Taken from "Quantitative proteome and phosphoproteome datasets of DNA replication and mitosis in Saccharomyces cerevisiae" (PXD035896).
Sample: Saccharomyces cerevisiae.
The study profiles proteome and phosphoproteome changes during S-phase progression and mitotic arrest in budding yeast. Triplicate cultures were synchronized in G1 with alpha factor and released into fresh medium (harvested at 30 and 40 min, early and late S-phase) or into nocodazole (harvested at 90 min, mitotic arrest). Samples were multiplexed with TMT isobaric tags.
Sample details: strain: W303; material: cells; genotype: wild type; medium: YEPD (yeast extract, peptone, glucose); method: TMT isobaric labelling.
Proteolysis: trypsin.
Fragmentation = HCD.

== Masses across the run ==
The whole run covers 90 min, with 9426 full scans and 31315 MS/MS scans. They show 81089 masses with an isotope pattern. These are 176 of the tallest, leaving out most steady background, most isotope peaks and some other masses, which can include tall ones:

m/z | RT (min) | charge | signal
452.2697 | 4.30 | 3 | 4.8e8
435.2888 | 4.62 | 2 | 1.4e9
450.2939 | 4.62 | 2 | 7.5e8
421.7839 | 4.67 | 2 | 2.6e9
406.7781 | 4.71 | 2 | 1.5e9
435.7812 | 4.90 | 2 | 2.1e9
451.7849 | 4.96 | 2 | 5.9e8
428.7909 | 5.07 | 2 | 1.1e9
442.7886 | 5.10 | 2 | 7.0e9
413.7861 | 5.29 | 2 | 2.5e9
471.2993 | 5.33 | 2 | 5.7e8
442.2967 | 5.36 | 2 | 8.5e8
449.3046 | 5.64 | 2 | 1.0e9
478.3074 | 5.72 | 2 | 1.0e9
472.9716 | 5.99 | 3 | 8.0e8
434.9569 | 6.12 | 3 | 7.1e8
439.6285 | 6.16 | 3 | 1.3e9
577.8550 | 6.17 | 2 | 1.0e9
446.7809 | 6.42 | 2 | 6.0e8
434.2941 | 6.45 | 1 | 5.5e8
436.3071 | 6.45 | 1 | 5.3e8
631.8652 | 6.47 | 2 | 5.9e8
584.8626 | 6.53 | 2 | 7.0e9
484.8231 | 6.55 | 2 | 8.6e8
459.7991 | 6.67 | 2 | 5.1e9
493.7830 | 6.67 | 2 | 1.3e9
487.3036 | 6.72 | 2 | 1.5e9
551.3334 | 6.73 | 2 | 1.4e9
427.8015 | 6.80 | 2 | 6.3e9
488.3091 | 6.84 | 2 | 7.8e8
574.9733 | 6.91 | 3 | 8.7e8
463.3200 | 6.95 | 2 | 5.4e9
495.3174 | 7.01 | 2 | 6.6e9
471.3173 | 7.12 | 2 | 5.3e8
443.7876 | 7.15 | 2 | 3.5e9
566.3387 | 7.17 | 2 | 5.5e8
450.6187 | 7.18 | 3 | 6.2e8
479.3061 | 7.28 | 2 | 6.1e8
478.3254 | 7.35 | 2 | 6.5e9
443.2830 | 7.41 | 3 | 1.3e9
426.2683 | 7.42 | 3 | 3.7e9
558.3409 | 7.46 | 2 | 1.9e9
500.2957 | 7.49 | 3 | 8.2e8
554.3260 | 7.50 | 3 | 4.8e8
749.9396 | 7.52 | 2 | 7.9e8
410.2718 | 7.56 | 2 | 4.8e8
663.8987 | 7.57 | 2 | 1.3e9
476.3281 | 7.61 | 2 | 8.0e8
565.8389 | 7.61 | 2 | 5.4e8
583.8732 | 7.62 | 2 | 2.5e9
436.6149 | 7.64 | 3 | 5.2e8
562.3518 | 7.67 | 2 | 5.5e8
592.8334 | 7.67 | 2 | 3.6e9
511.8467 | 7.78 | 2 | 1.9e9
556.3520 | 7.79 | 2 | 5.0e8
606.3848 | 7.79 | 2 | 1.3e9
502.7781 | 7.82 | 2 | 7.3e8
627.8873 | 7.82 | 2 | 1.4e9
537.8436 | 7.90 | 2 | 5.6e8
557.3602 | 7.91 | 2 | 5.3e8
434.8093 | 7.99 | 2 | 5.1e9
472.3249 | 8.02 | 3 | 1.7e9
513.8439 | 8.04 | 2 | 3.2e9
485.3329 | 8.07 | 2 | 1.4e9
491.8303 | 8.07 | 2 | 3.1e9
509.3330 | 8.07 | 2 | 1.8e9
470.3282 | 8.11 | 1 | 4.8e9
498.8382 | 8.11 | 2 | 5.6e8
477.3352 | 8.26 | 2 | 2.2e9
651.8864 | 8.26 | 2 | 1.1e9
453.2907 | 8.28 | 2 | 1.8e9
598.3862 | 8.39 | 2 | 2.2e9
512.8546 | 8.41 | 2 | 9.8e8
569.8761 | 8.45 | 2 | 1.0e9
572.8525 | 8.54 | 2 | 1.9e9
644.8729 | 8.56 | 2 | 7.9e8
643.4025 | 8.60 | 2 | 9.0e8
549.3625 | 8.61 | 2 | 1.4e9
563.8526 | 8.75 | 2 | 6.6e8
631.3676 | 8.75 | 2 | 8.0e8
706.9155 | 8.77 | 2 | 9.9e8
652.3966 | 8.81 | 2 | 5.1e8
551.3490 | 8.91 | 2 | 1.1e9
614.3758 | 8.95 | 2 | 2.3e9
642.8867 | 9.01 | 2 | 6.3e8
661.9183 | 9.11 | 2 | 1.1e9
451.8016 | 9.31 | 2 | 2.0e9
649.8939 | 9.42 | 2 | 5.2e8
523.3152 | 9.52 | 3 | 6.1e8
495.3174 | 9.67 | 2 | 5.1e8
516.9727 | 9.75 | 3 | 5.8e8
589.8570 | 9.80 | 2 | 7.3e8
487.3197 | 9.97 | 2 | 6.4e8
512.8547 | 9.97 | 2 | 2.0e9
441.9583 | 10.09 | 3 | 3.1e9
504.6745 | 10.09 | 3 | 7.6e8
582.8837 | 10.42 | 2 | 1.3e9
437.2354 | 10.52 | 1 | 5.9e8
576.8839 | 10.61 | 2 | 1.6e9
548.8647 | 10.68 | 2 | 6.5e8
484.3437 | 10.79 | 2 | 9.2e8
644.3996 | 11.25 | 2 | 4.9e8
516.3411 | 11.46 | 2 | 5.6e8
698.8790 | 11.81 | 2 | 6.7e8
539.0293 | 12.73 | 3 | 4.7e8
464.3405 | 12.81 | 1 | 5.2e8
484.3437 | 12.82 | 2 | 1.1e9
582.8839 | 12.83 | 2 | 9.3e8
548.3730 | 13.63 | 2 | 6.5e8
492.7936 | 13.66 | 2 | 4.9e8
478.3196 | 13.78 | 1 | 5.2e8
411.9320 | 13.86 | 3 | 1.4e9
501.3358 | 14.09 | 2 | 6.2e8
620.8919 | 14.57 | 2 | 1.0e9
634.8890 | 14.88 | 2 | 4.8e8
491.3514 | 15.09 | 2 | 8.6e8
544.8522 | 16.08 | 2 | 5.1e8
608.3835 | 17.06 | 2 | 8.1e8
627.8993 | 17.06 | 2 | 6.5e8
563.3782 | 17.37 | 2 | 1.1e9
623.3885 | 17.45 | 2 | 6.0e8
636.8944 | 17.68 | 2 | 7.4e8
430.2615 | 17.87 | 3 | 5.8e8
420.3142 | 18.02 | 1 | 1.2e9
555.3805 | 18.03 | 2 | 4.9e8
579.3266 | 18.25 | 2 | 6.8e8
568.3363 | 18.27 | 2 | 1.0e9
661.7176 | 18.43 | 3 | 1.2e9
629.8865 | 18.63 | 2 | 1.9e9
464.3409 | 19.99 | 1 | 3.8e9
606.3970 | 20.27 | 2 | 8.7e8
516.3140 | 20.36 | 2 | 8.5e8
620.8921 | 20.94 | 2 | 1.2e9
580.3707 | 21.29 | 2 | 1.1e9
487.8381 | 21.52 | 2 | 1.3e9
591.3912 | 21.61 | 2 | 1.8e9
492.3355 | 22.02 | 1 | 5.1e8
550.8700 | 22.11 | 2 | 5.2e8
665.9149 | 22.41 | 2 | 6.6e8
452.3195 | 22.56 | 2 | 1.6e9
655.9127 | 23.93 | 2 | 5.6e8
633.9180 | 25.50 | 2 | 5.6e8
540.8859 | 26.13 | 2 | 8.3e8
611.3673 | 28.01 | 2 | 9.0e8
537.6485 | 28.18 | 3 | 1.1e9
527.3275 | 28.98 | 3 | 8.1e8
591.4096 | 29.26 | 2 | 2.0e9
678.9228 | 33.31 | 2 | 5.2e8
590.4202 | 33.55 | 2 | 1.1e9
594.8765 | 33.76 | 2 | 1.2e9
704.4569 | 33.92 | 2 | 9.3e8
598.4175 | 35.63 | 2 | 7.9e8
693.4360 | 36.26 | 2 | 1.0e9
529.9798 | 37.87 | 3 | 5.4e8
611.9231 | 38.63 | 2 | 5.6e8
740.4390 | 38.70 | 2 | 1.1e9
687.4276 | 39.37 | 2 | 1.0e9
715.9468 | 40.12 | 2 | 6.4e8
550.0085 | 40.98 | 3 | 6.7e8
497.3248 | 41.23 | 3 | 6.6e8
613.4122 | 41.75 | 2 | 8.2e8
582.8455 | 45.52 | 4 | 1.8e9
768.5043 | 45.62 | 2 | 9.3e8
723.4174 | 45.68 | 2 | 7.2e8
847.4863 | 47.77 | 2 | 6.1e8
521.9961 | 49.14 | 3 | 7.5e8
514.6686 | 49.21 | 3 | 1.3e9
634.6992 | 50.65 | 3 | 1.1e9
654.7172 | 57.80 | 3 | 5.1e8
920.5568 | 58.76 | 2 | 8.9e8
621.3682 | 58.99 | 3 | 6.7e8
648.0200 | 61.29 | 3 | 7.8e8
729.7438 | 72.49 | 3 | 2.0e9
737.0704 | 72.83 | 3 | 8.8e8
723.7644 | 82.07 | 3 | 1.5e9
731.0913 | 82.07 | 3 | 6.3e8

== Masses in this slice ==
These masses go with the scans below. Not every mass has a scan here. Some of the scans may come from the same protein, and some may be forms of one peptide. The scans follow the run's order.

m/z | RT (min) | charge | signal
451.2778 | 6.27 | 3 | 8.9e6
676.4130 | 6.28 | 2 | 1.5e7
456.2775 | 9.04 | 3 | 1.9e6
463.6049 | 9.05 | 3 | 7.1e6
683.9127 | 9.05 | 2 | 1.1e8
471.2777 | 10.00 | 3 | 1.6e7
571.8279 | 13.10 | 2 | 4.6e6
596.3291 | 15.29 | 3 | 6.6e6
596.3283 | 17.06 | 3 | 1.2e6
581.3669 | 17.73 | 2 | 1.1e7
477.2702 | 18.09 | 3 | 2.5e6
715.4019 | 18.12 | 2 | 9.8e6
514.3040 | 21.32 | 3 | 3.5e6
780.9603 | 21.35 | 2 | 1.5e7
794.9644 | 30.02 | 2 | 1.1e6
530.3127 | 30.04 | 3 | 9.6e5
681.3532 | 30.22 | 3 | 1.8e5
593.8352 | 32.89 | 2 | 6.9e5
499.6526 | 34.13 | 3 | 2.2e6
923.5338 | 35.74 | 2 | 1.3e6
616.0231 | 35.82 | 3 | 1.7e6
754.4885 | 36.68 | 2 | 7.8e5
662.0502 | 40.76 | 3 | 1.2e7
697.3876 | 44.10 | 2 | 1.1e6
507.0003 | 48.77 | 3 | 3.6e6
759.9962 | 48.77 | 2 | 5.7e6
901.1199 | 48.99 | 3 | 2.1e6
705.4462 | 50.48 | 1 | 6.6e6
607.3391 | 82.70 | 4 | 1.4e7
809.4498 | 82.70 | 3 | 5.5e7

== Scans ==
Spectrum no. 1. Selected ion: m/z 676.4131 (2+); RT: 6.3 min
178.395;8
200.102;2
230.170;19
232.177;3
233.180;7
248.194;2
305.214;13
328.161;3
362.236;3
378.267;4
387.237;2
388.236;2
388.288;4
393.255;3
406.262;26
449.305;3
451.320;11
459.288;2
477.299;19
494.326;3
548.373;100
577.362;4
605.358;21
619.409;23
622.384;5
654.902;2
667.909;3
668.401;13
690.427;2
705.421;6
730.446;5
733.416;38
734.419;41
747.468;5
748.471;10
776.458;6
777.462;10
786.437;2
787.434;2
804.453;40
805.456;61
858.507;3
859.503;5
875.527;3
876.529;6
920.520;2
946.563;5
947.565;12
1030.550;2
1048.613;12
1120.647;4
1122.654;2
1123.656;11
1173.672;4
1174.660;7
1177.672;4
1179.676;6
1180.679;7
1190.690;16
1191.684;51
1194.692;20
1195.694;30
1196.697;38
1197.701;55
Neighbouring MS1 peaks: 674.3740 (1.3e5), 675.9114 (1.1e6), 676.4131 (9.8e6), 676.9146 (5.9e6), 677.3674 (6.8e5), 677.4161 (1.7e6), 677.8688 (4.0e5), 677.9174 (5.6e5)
Best match: (tmtpro)-TAQQAPK(tmtpro) (0.99)
Source protein: Large ribosomal subunit protein eL6B (RPL6B, P05739)
Peak labels: 305.214 cleaved tag; 328.161 AQQ internal; 378.267 a1; 406.262 b1; 449.305 a2; 451.320 y1; 459.288 b2-H2O; 477.299 b2; 548.373 y2; 577.362 a3; 605.358 b3; 619.409 y3; 705.421 a4; 730.446 y4-NH3; 733.416 b4; 747.468 y4; 776.458 a5; 786.437 b5-H2O; 787.434 b5-NH3; 804.453 b5; 858.507 y5-NH3; 875.527 y5; 946.563 y6

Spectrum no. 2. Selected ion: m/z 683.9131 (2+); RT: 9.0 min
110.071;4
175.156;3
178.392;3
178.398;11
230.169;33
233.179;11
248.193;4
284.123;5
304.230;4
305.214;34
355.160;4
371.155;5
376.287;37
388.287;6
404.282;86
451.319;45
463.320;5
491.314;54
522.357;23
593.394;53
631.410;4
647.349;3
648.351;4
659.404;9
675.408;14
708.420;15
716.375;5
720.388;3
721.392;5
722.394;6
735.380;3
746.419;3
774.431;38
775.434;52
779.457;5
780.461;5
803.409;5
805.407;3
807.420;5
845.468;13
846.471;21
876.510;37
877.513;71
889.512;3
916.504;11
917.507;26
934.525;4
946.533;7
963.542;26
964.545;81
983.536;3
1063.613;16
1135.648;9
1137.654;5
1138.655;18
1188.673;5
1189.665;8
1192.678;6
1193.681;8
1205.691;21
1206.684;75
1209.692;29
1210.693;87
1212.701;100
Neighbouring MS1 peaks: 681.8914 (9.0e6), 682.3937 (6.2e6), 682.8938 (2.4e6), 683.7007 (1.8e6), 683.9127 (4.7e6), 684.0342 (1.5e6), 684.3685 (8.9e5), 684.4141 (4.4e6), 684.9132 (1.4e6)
Best match: (tmtpro)-VSPADAAK(tmtpro) (0.99)
Source protein: Small ribosomal subunit protein eS26A (RPS26A, P39938)
Peak labels: 284.123 PAD internal; 305.214 cleaved tag; 355.160 PADA internal; 371.155 SPAD internal; 376.287 a1; 404.282 b1; 451.319 y1; 463.320 a2; 491.314 b2; 522.357 y2; 593.394 y3; 631.410 a4; 659.404 b4; 708.420 y4; 774.431 b5; 779.457 y5; 780.461 y5+i; 845.468 b6; 876.510 y6; 916.504 b7; 963.542 y7

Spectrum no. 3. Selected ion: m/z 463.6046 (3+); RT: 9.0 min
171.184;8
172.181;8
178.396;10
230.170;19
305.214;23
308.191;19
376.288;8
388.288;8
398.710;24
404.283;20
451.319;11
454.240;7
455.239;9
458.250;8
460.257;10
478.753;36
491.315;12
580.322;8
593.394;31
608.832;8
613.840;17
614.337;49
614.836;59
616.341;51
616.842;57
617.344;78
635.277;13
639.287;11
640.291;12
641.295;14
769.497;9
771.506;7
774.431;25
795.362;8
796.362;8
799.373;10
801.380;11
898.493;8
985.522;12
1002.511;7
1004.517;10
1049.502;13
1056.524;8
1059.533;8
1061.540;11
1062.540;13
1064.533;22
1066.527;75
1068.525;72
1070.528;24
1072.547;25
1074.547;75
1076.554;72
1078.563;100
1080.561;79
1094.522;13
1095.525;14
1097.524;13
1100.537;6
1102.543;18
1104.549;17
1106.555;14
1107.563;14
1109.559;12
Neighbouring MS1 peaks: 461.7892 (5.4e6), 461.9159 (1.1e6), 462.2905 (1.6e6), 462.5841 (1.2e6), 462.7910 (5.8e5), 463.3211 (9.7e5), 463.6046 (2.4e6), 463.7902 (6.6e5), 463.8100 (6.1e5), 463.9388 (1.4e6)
Best match: (tmtpro)-VSPADAAK(tmtpro) and a sodium ion in place of a proton (+21.982 Da), position not fixed by the fragments (0.30)
Source protein: Small ribosomal subunit protein eS26A (RPS26A, P39938), if the peptide is right
Peak labels: 305.214 cleaved tag; 376.288 a1; 404.283 b1; 451.319 y1; 491.315 b2; 593.394 y3; 898.493 y6; 985.522 y7

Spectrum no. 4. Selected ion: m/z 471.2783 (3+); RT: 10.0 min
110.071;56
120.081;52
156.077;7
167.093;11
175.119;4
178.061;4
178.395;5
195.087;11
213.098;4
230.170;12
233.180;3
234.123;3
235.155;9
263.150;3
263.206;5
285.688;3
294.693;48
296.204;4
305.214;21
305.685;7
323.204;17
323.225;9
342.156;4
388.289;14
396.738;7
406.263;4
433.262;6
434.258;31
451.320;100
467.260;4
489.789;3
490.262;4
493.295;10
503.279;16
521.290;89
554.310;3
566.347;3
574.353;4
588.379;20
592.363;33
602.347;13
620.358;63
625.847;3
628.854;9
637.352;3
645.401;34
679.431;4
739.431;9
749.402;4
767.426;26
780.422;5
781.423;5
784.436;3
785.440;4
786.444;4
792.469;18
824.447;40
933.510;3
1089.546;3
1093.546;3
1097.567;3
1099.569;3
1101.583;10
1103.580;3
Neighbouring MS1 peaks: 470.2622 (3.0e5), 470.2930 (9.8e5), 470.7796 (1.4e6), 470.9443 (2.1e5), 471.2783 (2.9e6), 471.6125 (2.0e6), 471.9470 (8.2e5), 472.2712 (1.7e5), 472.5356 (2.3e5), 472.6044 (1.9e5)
Best match: (tmtpro)-ESVFGHK(tmtpro) (0.99)
Source protein: Large ribosomal subunit protein bL9m (MRPL50, P53724)
Peak labels: 110.071 Imm-H; 120.081 Imm-F; 167.093 GH-CO internal; 195.087 GH internal; 294.693 y2^2; 305.214 cleaved tag; 323.204 y3^2; 342.156 FGH internal; 396.738 y4^2; 406.263 a1; 434.258 b1; 451.320 y1; 489.789 y6^2; 493.295 a2; 503.279 b2-H2O; 521.290 b2; 588.379 y2; 592.363 a3; 602.347 b3-H2O; 620.358 b3; 645.401 y3; 739.431 a4; 767.426 b4; 792.469 y4; 824.447 b5

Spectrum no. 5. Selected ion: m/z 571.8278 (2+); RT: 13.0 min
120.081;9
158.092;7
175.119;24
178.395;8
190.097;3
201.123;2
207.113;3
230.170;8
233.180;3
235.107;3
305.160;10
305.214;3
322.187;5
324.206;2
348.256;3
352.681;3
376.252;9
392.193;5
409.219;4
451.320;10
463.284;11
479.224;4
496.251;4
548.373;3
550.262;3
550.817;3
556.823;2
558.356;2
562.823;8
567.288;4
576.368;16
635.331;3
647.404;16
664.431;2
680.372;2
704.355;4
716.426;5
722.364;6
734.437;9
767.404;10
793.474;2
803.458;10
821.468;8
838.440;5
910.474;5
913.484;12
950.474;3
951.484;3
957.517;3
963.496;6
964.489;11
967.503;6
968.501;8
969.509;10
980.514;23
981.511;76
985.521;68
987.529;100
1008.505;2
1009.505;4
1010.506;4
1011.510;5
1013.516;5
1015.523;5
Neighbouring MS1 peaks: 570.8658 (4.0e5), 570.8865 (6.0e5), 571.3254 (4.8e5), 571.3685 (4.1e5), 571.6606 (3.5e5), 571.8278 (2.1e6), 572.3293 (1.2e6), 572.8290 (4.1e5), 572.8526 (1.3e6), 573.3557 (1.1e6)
Best match: (tmtpro)-ASIASSFR (0.99)
Source protein: Sphingolipid long chain base-responsive protein LSP1 (LSP1, Q12230)
Peak labels: 120.081 Imm-F; 158.092 y1-NH3; 175.119 y1; 305.160 y2-NH3; 305.214 cleaved tag; 322.187 y2; 348.256 a1; 376.252 b1; 392.193 y3-NH3; 409.219 y3; 463.284 b2; 479.224 y4-NH3; 496.251 y4; 548.373 a3; 550.262 y5-NH3; 558.356 b3-H2O; 562.823 precursor-H2O^2; 567.288 y5; 576.368 b3; 647.404 b4; 680.372 y6; 716.426 b5-H2O; 734.437 b5; 767.404 y7; 793.474 a6; 803.458 b6-H2O; 821.468 b6

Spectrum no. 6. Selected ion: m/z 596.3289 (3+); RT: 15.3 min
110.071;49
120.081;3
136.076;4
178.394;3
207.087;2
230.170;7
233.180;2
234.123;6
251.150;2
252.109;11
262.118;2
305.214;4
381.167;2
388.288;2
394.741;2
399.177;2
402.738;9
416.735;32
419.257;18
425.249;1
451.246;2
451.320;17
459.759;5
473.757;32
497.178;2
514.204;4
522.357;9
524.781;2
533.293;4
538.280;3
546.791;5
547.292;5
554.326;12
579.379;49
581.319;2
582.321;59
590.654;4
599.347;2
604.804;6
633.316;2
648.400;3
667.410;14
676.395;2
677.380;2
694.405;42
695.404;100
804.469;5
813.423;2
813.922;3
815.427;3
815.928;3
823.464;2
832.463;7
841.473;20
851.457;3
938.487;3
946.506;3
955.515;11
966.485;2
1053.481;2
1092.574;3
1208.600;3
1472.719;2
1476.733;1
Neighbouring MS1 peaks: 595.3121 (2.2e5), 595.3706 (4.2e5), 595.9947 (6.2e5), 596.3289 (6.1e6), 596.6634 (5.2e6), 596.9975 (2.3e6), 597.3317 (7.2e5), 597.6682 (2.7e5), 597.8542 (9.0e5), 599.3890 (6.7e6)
Best match: (tmtpro)-NYLHNFN(deam)GAK(tmtpro) (0.99)
Source protein: Large ribosomal subunit protein bL9m (MRPL50, P53724)
Peak labels: 110.071 Imm-H; 120.081 Imm-F; 136.076 Imm-Y; 234.123 NF-CO internal; 251.150 LH internal; 252.109 HN internal; 262.118 NF internal; 305.214 cleaved tag; 399.177 HNF internal; 416.735 b4^2; 419.257 b1; 451.320 y1; 473.757 b5^2; 514.204 HNFN(deam) internal; 522.357 y2; 546.791 y7^2; 547.292 b6^2; 554.326 a2; 579.379 y3; 582.321 b2; 590.654 precursor-NH3^3; 604.804 b7^2; 633.316 b8^2; 667.410 a3; 676.395 y4-H2O; 677.380 y4-NH3; 694.405 y4; 695.404 b3; 804.469 a4; 832.463 b4; 841.473 y5; 938.487 y6-NH3; 946.506 b5; 955.515 y6; 1092.574 y7; 1208.600 b7

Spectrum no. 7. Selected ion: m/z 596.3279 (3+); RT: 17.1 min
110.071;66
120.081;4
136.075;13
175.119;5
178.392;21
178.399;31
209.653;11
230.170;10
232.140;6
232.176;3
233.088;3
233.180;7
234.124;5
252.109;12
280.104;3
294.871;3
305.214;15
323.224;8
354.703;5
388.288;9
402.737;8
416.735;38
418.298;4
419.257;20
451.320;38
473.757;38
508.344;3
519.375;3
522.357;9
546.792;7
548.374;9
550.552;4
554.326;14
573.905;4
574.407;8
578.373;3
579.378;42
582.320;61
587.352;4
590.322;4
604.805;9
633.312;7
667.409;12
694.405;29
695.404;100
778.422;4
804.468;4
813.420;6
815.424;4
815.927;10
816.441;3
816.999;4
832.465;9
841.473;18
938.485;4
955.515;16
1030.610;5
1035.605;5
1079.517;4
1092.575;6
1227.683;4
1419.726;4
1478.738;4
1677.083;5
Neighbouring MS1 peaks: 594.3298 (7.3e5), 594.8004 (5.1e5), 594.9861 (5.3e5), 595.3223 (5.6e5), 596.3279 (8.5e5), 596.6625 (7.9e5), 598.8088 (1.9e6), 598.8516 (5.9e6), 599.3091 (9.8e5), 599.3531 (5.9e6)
Same precursor as scan 6, but 2 min later. The peaks in common include that scan's y1, y2, y3, y4, y5, y6, y7 and y7^2.
Best match: (tmtpro)-NYLHNFN(deam)GAK(tmtpro) (0.99)
Source protein: Large ribosomal subunit protein bL9m (MRPL50, P53724)
Peak labels: 110.071 Imm-H; 120.081 Imm-F; 136.075 Imm-Y; 252.109 HN internal; 305.214 cleaved tag; 416.735 b4^2; 419.257 b1; 451.320 y1; 473.757 b5^2; 522.357 y2; 546.792 y7^2; 554.326 a2; 579.378 y3; 582.320 b2; 590.322 precursor-H2O^3; 604.805 b7^2; 633.312 b8^2; 667.409 a3; 694.405 y4; 695.404 b3; 804.468 a4; 832.465 b4; 841.473 y5; 938.485 y6-NH3; 955.515 y6; 1092.575 y7

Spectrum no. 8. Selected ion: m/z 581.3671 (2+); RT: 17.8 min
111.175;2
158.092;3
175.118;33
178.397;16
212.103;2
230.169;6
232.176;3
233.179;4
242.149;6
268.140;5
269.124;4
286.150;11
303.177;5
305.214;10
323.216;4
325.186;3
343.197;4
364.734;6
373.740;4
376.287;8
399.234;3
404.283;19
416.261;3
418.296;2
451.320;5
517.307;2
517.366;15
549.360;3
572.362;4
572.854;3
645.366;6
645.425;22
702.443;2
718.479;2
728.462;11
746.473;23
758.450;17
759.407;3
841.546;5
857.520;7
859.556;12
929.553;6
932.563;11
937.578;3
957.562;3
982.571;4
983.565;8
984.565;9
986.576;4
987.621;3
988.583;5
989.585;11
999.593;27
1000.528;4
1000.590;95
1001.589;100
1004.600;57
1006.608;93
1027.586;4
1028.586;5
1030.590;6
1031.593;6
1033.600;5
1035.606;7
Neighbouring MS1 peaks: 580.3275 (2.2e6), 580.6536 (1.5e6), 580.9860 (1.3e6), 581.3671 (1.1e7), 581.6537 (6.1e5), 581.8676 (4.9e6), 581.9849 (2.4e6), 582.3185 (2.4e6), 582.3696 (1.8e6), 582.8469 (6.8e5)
Best match: (tmtpro)-VLQTLQR (0.99)
Source protein: Golgi SNAP receptor complex member 1 (GOS1, P38736)
Peak labels: 158.092 y1-NH3; 175.118 y1; 286.150 y2-NH3; 303.177 y2; 305.214 cleaved tag; 325.186 LQT-H2O internal; 343.197 LQT internal; 376.287 a1; 399.234 y3-NH3; 404.283 b1; 416.261 y3; 517.307 y4; 517.366 b2; 572.362 precursor-H2O^2; 572.854 precursor-NH3^2; 645.366 y5; 645.425 b3; 718.479 a4; 728.462 b4-H2O; 746.473 b4; 758.450 y6; 841.546 b5-H2O; 859.556 b5; 987.621 b6

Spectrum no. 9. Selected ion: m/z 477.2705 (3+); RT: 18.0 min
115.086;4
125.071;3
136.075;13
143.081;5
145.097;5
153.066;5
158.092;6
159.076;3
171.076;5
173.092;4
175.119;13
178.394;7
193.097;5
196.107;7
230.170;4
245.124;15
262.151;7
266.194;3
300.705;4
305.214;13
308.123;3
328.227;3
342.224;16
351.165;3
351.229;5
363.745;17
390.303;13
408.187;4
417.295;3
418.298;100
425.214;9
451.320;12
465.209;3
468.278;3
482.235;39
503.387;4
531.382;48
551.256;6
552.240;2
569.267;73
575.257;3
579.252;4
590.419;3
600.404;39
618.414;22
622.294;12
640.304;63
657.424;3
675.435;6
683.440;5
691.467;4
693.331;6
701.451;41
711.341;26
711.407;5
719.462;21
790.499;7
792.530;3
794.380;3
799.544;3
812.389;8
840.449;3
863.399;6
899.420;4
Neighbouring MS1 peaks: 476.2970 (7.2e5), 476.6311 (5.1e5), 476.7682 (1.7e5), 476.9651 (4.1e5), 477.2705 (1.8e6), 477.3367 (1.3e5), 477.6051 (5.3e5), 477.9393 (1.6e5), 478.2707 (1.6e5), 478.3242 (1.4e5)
Best match: (tmtpro)-LLSTAASGYSR (0.99)
Source protein: Large ribosomal subunit protein bL33m (MRPL39, P36533)
Peak labels: 115.086 AA-CO internal; 136.075 Imm-Y; 143.081 AA internal; 145.097 TA-CO internal; 158.092 y1-NH3; 159.076 AS internal; 173.092 TA internal; 175.119 y1; 245.124 y2-NH3; 262.151 y2; 305.214 cleaved tag; 308.123 SGY internal; 390.303 a1; 408.187 y3-NH3; 418.298 b1; 425.214 y3; 465.209 y4-NH3; 482.235 y4; 503.387 a2; 531.382 b2; 551.256 y5-H2O; 552.240 y5-NH3; 569.267 y5; 590.419 a3; 600.404 b3-H2O; 618.414 b3; 622.294 y6-H2O; 640.304 y6; 691.467 a4; 693.331 y7-H2O; 701.451 b4-H2O; 711.341 y7; 719.462 b4; 790.499 b5; 794.380 y8-H2O; 812.389 y8; 899.420 y9

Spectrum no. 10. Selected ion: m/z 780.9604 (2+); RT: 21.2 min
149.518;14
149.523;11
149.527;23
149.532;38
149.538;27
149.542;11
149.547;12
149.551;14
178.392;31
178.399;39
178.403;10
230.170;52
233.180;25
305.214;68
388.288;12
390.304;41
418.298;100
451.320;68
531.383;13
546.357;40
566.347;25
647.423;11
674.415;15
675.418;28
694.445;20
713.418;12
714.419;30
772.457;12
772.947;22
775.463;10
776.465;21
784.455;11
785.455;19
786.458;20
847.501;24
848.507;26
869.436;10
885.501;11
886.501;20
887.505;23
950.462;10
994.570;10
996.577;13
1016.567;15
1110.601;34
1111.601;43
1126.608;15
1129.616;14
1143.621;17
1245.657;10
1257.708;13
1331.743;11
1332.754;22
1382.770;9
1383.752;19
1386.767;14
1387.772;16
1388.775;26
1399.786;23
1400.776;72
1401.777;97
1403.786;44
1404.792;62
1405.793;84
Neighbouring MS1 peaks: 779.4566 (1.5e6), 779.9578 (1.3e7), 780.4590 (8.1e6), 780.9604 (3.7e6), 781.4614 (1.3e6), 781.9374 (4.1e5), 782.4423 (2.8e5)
Best match: (tmtpro)-LQQTAFDK(tmtpro) with an M+2 precursor (0.99)
Source protein: Translationally-controlled tumor protein homolog (TMA19, P35691)
Peak labels: 305.214 cleaved tag; 390.304 a1; 418.298 b1; 451.320 y1; 546.357 b2; 566.347 y2; 674.415 b3; 675.418 b3+i; 713.418 y3; 714.419 y3+i; 775.463 b4; 776.465 b4+i; 784.455 y4; 785.455 y4+i; 786.458 y4+2i; 885.501 y5; 886.501 y5+i; 887.505 y5+2i

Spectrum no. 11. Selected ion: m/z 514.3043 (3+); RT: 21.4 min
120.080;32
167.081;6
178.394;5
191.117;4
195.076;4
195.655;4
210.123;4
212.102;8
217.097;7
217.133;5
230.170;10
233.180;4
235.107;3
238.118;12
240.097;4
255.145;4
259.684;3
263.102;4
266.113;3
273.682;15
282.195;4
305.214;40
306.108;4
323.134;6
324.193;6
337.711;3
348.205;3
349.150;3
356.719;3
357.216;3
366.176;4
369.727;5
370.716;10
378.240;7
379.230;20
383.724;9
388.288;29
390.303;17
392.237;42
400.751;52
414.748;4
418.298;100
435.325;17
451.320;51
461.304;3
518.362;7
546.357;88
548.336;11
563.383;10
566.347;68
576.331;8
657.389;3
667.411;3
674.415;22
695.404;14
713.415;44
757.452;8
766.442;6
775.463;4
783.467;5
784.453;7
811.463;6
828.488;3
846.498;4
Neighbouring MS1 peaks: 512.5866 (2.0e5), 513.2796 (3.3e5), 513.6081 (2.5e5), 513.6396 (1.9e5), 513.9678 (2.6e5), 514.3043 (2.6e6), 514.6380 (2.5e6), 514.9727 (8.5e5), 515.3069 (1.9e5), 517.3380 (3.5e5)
Best match: (tmtpro)-LQQT(-h2o)AFDK(tmtpro) (0.85)
Source protein: Translationally-controlled tumor protein homolog (TMA19, P35691)
Peak labels: 120.080 Imm-F; 212.102 QT(-h2o) internal; 235.107 FD-CO internal; 263.102 FD internal; 305.214 cleaved tag; 348.205 y3-H2O^2; 383.724 y4-H2O^2; 390.303 a1; 418.298 b1; 451.320 y1; 518.362 a2; 546.357 b2; 548.336 y2-H2O; 566.347 y2; 657.389 b3-NH3; 674.415 b3; 695.404 y3-H2O; 713.415 y3; 757.452 b4; 766.442 y4-H2O; 784.453 y4; 811.463 b5-NH3; 828.488 b5

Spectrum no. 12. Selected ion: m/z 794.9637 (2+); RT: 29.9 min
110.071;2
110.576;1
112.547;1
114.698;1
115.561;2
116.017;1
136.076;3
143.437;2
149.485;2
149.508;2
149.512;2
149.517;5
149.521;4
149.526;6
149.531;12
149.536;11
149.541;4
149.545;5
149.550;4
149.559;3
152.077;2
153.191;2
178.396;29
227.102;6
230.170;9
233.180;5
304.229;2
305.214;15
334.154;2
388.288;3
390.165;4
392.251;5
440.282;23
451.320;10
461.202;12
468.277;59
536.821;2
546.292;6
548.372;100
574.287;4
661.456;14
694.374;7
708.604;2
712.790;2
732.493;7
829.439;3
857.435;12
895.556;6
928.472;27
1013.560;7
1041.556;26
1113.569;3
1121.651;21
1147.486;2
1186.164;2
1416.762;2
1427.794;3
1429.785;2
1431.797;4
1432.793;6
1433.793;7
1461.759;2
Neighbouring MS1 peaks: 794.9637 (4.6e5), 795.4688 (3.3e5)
Best match: (tmtpro)-YPEYALPK(tmtpro) (0.99)
Source protein: Small ribosomal subunit protein eS26A (RPS26A, P39938) (or a close relative)
Peak labels: 136.076 Imm-Y; 227.102 PE internal; 305.214 cleaved tag; 390.165 PEY internal; 440.282 a1; 451.320 y1; 461.202 PEYA internal; 468.277 b1; 548.372 y2; 574.287 PEYAL internal; 661.456 y3; 694.374 b3; 732.493 y4; 829.439 a4; 857.435 b4; 895.556 y5; 928.472 b5; 1013.560 a6; 1041.556 b6; 1121.651 y7

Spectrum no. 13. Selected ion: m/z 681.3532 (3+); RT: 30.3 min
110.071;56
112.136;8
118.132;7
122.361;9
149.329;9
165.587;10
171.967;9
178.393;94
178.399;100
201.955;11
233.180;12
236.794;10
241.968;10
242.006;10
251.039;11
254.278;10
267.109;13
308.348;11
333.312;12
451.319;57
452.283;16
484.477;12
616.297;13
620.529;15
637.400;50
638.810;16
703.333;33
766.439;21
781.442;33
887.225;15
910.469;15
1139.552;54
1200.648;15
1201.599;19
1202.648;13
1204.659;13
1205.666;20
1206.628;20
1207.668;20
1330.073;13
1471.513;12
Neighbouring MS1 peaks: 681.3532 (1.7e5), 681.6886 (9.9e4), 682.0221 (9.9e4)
Best match: (tmtpro)-FTIDENDHEWK(tmtpro) (0.99)
Source protein: 27S pre-rRNA (guanosine(2922)-2'-O)-methyltransferase (SPB1, P25582)
Peak labels: 110.071 Imm-H; 451.319 y1; 452.283 b1; 637.400 y2; 638.810 b8^2; 703.333 b9^2; 766.439 y3; 781.442 b4; 1139.552 b7

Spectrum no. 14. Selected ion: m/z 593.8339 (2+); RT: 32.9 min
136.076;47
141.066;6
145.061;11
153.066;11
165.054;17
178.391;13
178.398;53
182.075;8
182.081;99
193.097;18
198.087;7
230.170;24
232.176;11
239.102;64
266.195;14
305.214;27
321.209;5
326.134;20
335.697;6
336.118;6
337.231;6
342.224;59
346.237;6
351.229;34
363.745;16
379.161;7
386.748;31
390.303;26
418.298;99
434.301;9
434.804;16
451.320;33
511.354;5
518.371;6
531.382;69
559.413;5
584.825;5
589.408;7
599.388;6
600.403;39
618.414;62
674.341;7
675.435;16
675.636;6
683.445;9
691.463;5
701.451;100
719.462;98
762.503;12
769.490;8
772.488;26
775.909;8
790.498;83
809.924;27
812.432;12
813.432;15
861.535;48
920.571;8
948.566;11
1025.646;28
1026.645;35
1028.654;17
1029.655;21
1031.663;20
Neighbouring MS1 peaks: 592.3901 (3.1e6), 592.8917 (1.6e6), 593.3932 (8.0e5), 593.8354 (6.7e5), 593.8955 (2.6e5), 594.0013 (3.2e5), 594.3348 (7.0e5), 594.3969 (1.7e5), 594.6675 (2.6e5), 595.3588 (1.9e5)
Relative to scan 9, the neutral mass is about 243.14 Da lighter. The peaks in common include scan 9's b1, b2, b3, b4 and b5. Moved by the same mass: that scan's y3 to 182.081 (y1 here), y4 to 239.102 (y2 here), y5 to 326.134 (y3 here).
Best match: (tmtpro)-LLSTAASGY (0.99)
Source protein: Large ribosomal subunit protein bL33m (MRPL39, P36533)
Peak labels: 136.076 Imm-Y; 145.061 SG internal; 182.081 y1; 239.102 y2; 305.214 cleaved tag; 326.134 y3; 379.161 y4-H2O; 390.303 a1; 418.298 b1; 531.382 b2; 584.825 precursor-H2O^2; 600.403 b3-H2O; 618.414 b3; 691.463 a4; 701.451 b4-H2O; 719.462 b4; 762.503 a5; 772.488 b5-H2O; 790.498 b5; 861.535 b6; 920.571 a7; 948.566 b7

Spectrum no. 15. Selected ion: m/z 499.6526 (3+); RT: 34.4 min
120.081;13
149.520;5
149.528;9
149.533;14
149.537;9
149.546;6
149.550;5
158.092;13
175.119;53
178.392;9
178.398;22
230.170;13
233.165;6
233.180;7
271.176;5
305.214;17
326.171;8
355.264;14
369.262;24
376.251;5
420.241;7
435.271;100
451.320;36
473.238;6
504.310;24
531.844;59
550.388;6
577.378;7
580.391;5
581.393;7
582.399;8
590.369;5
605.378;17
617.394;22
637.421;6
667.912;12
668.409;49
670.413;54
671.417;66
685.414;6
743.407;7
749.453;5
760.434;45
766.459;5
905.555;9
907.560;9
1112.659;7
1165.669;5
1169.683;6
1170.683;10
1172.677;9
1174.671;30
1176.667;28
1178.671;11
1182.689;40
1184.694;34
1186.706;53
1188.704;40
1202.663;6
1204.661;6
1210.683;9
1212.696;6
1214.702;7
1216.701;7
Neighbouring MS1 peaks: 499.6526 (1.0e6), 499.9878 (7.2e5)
Best match: (tmtpro)-K(tmtpro)PLDFLR (0.85)
Source protein: Large ribosomal subunit protein bL33m (MRPL39, P36533)
Peak labels: 120.081 Imm-F; 158.092 y1-NH3; 175.119 y1; 271.176 y2-NH3; 305.214 cleaved tag; 326.171 PLD internal; 369.262 b1^2; 435.271 y3; 473.238 PLDF internal; 531.844 b4^2; 605.378 b5^2; 743.407 y6-NH3; 760.434 y6

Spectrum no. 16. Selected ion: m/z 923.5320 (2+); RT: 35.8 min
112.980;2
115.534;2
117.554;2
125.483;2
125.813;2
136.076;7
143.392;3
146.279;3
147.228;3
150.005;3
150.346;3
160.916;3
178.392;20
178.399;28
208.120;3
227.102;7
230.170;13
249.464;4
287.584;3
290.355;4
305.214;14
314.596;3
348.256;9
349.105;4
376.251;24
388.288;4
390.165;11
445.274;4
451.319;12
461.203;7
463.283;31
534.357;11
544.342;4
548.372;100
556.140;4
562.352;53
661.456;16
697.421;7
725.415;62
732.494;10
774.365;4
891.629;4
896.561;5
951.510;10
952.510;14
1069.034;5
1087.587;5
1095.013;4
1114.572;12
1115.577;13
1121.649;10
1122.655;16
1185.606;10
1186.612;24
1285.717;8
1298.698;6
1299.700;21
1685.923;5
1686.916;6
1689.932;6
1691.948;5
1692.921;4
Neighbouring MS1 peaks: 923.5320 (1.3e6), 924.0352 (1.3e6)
Against scan 12, the neutral mass is about 257.14 Da heavier. Shared peaks include that scan's y1, y2, y3, y4 and y7. Moved by the same mass: scan 12's b1 to 725.415 (b4 here), b3 to 951.510 (b6 here), b4 to 1114.572 (b7 here), b5 to 1185.606 (b8 here), b6 to 1298.698 (b9 here).
Best match: (tmtpro)-ASVYPEYALPK(tmtpro) (0.99)
Source protein: Small ribosomal subunit protein eS26A (RPS26A, P39938) (or a close relative)
Peak labels: 136.076 Imm-Y; 227.102 PE internal; 305.214 cleaved tag; 348.256 a1; 376.251 b1; 390.165 YPE internal; 445.274 b2-H2O; 451.319 y1; 461.203 PEYA internal; 463.283 b2; 534.357 a3; 544.342 b3-H2O; 548.372 y2; 562.352 b3; 661.456 y3; 697.421 a4; 725.415 b4; 732.494 y4; 951.510 b6; 1114.572 b7; 1115.577 b7+i; 1121.649 y7; 1185.606 b8; 1298.698 b9

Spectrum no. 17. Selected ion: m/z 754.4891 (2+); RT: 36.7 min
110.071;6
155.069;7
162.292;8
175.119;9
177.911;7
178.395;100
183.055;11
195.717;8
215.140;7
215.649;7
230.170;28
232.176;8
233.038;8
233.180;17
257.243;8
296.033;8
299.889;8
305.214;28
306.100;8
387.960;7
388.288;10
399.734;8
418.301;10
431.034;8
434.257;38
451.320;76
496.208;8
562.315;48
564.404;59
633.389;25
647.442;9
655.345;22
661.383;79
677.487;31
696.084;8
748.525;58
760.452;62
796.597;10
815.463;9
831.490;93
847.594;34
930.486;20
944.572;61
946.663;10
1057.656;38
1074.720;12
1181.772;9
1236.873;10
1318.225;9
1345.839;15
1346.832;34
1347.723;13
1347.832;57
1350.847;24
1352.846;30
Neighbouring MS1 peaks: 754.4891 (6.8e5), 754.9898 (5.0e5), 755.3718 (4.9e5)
Best match: (tmtpro)-EQVVAIIK(tmtpro) (0.99)
Source protein: Alcohol dehydrogenase 4 (ADH4, P10127)
Peak labels: 305.214 cleaved tag; 434.257 b1; 451.320 y1; 562.315 b2; 564.404 y2; 633.389 a3; 661.383 b3; 677.487 y3; 748.525 y4; 760.452 b4; 831.490 b5; 847.594 y5; 944.572 b6; 946.663 y6; 1057.656 b7; 1074.720 y7

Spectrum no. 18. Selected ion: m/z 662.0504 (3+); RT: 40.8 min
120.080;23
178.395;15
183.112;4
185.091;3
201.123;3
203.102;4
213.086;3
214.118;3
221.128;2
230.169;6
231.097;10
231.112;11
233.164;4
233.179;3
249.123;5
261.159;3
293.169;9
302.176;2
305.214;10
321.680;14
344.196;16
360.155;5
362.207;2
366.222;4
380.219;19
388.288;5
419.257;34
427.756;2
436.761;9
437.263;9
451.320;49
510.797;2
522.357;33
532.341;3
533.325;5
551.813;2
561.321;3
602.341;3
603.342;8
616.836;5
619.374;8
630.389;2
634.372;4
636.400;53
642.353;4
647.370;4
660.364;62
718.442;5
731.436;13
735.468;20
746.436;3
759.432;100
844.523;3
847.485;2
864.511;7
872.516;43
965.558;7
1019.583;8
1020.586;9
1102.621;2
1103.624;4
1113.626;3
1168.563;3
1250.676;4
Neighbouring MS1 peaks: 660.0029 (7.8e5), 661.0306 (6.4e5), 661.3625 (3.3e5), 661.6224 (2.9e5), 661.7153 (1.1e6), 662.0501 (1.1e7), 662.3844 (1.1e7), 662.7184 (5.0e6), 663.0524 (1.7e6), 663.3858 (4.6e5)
Best match: (tmtpro)-NPSGVLFTEVNAK(tmtpro) (0.99)
Source protein: Large ribosomal subunit protein mL57 (MRPL15, P36523)
Peak labels: 120.080 Imm-F; 185.091 PS internal; 203.102 TE-CO internal; 213.086 TE-H2O internal; 214.118 VN internal; 221.128 FT-CO internal; 231.097 TE internal; 231.112 FT-H2O internal; 233.164 LF-CO internal; 249.123 FT internal; 261.159 LF internal; 305.214 cleaved tag; 344.196 LFT-H2O internal; 362.207 LFT internal; 419.257 b1; 451.320 y1; 522.357 y2; 603.342 b3; 619.374 y3-NH3; 636.400 y3; 642.353 b4-H2O; 660.364 b4; 718.442 y4-NH3; 731.436 a5; 735.468 y4; 759.432 b5; 844.523 a6; 847.485 y5-NH3; 864.511 y5; 872.516 b6; 965.558 y6; 1019.583 b7; 1020.586 b7+i; 1102.621 b8-H2O

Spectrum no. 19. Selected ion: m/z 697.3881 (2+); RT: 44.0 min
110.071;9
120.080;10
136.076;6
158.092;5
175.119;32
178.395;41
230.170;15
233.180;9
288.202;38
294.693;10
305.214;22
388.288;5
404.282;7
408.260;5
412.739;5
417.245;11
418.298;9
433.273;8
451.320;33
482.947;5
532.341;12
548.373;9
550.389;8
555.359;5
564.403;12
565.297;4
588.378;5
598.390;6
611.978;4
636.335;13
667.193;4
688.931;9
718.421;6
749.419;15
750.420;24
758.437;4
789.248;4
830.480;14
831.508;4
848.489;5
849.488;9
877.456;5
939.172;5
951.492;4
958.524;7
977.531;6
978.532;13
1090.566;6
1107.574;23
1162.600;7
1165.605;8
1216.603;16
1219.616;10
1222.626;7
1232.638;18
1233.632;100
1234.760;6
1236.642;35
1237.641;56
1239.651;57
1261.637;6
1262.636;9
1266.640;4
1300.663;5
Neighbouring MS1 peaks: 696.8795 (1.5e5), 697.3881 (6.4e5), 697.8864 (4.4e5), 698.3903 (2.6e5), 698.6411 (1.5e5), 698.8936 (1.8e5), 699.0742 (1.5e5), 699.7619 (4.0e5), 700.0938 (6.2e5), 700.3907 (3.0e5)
Best match: (tmtpro)-MEALVEEIR (0.99)
Source protein: Benzil reductase ((S)-benzoin forming) IRC24 (IRC24, P40580)
Peak labels: 158.092 y1-NH3; 175.119 y1; 288.202 y2; 305.214 cleaved tag; 408.260 a1; 417.245 y3; 565.297 b2; 636.335 b3; 749.419 b4; 758.437 y6; 830.480 b5-H2O; 848.489 b5; 958.524 y8; 977.531 b6

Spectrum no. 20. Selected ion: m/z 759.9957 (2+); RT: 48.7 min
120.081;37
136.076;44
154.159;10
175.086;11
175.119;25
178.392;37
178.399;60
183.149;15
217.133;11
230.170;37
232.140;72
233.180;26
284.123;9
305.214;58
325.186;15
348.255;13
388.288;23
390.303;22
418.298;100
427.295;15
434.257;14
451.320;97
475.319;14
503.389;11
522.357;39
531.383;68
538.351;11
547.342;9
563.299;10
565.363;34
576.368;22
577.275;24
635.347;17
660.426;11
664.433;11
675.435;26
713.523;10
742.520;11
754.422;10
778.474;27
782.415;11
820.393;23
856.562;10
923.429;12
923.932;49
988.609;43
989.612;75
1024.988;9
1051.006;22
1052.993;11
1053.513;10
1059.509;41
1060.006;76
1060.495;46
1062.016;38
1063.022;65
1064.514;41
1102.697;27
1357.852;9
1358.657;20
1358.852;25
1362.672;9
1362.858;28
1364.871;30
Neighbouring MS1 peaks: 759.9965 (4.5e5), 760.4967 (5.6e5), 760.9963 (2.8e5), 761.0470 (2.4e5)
Best match: (tmtpro)-LLPINVNK(tmtpro) (0.99)
Source protein: Mediator of RNA polymerase II transcription subunit 11 (MED11, Q99278)
Peak labels: 305.214 cleaved tag; 325.186 PIN internal; 390.303 a1; 418.298 b1; 451.320 y1; 503.389 a2; 531.383 b2; 565.363 y2; 664.433 y3; 778.474 y4; 988.609 y6

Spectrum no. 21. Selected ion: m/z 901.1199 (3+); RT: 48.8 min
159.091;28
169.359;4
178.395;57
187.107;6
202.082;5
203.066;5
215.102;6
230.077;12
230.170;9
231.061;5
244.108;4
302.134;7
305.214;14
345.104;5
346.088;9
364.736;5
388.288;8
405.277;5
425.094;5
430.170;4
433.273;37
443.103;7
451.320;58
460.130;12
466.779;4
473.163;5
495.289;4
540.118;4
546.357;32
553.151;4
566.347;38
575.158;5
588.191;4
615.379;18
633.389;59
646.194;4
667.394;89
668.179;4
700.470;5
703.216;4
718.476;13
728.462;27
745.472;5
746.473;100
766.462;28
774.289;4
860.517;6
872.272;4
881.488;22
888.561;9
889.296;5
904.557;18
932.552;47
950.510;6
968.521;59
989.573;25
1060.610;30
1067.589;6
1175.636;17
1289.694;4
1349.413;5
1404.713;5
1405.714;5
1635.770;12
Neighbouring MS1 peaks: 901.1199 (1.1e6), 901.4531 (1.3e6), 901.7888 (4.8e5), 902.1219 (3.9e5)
Best match: (tmtpro)-QLSLWGADNDDDVSDVTDK(tmtpro) (0.99)
Source protein: Sphingolipid long chain base-responsive protein LSP1 (LSP1, Q12230)
Peak labels: 159.091 Imm-W; 187.107 VS internal; 202.082 DN-CO internal; 203.066 SD internal; 215.102 DV internal; 230.077 DN internal; 231.061 DD internal; 244.108 WG internal; 302.134 DVS internal; 305.214 cleaved tag; 345.104 DND internal; 346.088 DDD internal; 405.277 a1; 430.170 WGAD internal; 433.273 b1; 451.320 y1; 460.130 DNDD internal; 546.357 b2; 566.347 y2; 615.379 b3-H2O; 633.389 b3; 667.394 y3; 718.476 a4; 728.462 b4-H2O; 746.473 b4; 766.462 y4; 881.488 y5; 904.557 a5; 932.552 b5; 950.510 y6-H2O; 968.521 y6; 989.573 b6; 1060.610 b7; 1067.589 y7; 1175.636 b8; 1404.713 b10; 1405.714 b10+i

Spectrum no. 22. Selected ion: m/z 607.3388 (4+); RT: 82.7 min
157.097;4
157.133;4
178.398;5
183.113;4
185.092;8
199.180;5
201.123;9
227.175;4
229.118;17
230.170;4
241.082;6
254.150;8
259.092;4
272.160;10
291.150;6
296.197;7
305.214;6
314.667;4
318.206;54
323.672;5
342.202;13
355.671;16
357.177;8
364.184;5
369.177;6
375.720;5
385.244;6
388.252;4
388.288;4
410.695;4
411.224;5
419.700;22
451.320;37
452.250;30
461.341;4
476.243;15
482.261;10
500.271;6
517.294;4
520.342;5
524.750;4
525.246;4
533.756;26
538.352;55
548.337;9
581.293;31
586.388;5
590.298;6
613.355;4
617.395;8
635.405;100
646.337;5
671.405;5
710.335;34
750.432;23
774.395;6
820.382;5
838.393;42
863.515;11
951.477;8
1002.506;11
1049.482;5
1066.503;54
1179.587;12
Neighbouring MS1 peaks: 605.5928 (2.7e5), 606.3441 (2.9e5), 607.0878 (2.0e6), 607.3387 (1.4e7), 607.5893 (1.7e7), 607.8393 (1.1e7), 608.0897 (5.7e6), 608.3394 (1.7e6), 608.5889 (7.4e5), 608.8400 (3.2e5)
Best match: (tmtpro)-M(ox)EEQLDLLSAILDPSK(tmtpro) (0.99)
Source protein: Mediator of RNA polymerase II transcription subunit 11 (MED11, Q99278)
Peak labels: 157.097 PS-CO internal; 183.113 LS-H2O internal; 185.092 PS internal; 199.180 LL-CO internal; 201.123 LS internal; 227.175 LL internal; 229.118 LD internal; 241.082 EE-H2O internal; 254.150 LSA-H2O internal; 259.092 EE internal; 272.160 LSA internal; 305.214 cleaved tag; 318.206 y3^2; 342.202 LDL internal; 357.177 QLD internal; 375.720 y4^2; 385.244 LLSA internal; 451.320 y1; 452.250 b1; 517.294 b2-CH4SO; 520.342 y2-H2O; 538.352 y2; 581.293 b2; 617.395 y3-H2O; 635.405 y3; 646.337 b3-CH4SO; 710.335 b3; 750.432 y4; 774.395 b4-CH4SO; 820.382 b4-H2O; 838.393 b4; 863.515 y5; 951.477 b5; 1002.506 b6-CH4SO; 1049.482 b6-NH3; 1066.503 b6; 1179.587 b7

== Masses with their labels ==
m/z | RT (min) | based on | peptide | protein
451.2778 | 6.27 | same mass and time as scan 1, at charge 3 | (tmtpro)-TAQQAPK(tmtpro) | RPL6B
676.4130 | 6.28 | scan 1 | (tmtpro)-TAQQAPK(tmtpro) | RPL6B
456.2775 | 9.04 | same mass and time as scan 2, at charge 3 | (tmtpro)-VSPADAAK(tmtpro) | RPS26A
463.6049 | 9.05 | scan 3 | (tmtpro)-VSPADAAK(tmtpro) and a sodium ion in place of a proton (+21.982 Da), position not fixed by the fragments (only a guess) | RPS26A, if the peptide is right
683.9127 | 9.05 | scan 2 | (tmtpro)-VSPADAAK(tmtpro) | RPS26A
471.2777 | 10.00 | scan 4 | (tmtpro)-ESVFGHK(tmtpro) | MRPL50
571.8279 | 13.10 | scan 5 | (tmtpro)-ASIASSFR | LSP1
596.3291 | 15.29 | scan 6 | (tmtpro)-NYLHNFN(deam)GAK(tmtpro) | MRPL50
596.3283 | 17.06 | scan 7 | (tmtpro)-NYLHNFN(deam)GAK(tmtpro) | MRPL50
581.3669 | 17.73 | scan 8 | (tmtpro)-VLQTLQR | GOS1
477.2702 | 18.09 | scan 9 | (tmtpro)-LLSTAASGYSR | MRPL39
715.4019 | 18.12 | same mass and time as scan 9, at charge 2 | (tmtpro)-LLSTAASGYSR | MRPL39
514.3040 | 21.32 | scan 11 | (tmtpro)-LQQT(-h2o)AFDK(tmtpro) | TMA19
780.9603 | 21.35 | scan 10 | (tmtpro)-LQQTAFDK(tmtpro) with an M+2 precursor | TMA19
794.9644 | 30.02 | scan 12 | (tmtpro)-YPEYALPK(tmtpro) | RPS26A (or a close relative)
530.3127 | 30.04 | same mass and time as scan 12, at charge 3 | (tmtpro)-YPEYALPK(tmtpro) | RPS26A (or a close relative)
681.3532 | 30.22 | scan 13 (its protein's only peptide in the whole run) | (tmtpro)-FTIDENDHEWK(tmtpro) | SPB1 (rests on one peptide)
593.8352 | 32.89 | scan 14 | (tmtpro)-LLSTAASGY | MRPL39
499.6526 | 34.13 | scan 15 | (tmtpro)-K(tmtpro)PLDFLR | MRPL39
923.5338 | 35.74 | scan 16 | (tmtpro)-ASVYPEYALPK(tmtpro) | RPS26A (or a close relative)
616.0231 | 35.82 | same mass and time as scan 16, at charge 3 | (tmtpro)-ASVYPEYALPK(tmtpro) | RPS26A (or a close relative)
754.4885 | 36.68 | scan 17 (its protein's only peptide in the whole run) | (tmtpro)-EQVVAIIK(tmtpro) | ADH4 (rests on one peptide)
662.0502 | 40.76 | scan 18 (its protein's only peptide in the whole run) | (tmtpro)-NPSGVLFTEVNAK(tmtpro) | MRPL15 (rests on one peptide)
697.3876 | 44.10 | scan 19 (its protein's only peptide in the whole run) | (tmtpro)-MEALVEEIR | IRC24 (rests on one peptide)
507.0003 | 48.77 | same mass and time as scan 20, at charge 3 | (tmtpro)-LLPINVNK(tmtpro) | MED11
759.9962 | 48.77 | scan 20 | (tmtpro)-LLPINVNK(tmtpro) | MED11
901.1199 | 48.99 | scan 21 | (tmtpro)-QLSLWGADNDDDVSDVTDK(tmtpro) | LSP1
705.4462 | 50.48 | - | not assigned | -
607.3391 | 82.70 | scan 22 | (tmtpro)-M(ox)EEQLDLLSAILDPSK(tmtpro) | MED11
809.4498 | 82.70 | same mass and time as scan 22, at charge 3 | (tmtpro)-M(ox)EEQLDLLSAILDPSK(tmtpro) | MED11

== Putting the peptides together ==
- Scans 2, 12 and 16: 3 peptides of Small ribosomal subunit protein eS26A (RPS26A, P39938). These scans cover residues 56-66 and 109-116 of its 119 residues. 2 of the peptides could also come from a close relative. Scan 3 may belong here too.
- Scans 4, 6 and 7: 2 peptides of Large ribosomal subunit protein bL9m (MRPL50, P53724). These scans cover residues 47-56 and 104-110 of its 139 residues.
- Scans 5 and 21: 2 peptides of Sphingolipid long chain base-responsive protein LSP1 (LSP1, Q12230). These scans cover residues 36-43 and 85-103 of its 341 residues.
- Scans 9, 14 and 15: 3 peptides of Large ribosomal subunit protein bL33m (MRPL39, P36533). These scans cover residues 13-23 and 61-67 of its 70 residues.
- Scans 20 and 22: 2 peptides of Mediator of RNA polymerase II transcription subunit 11 (MED11, Q99278). These scans cover residues 81-88 and 98-113 of its 115 residues.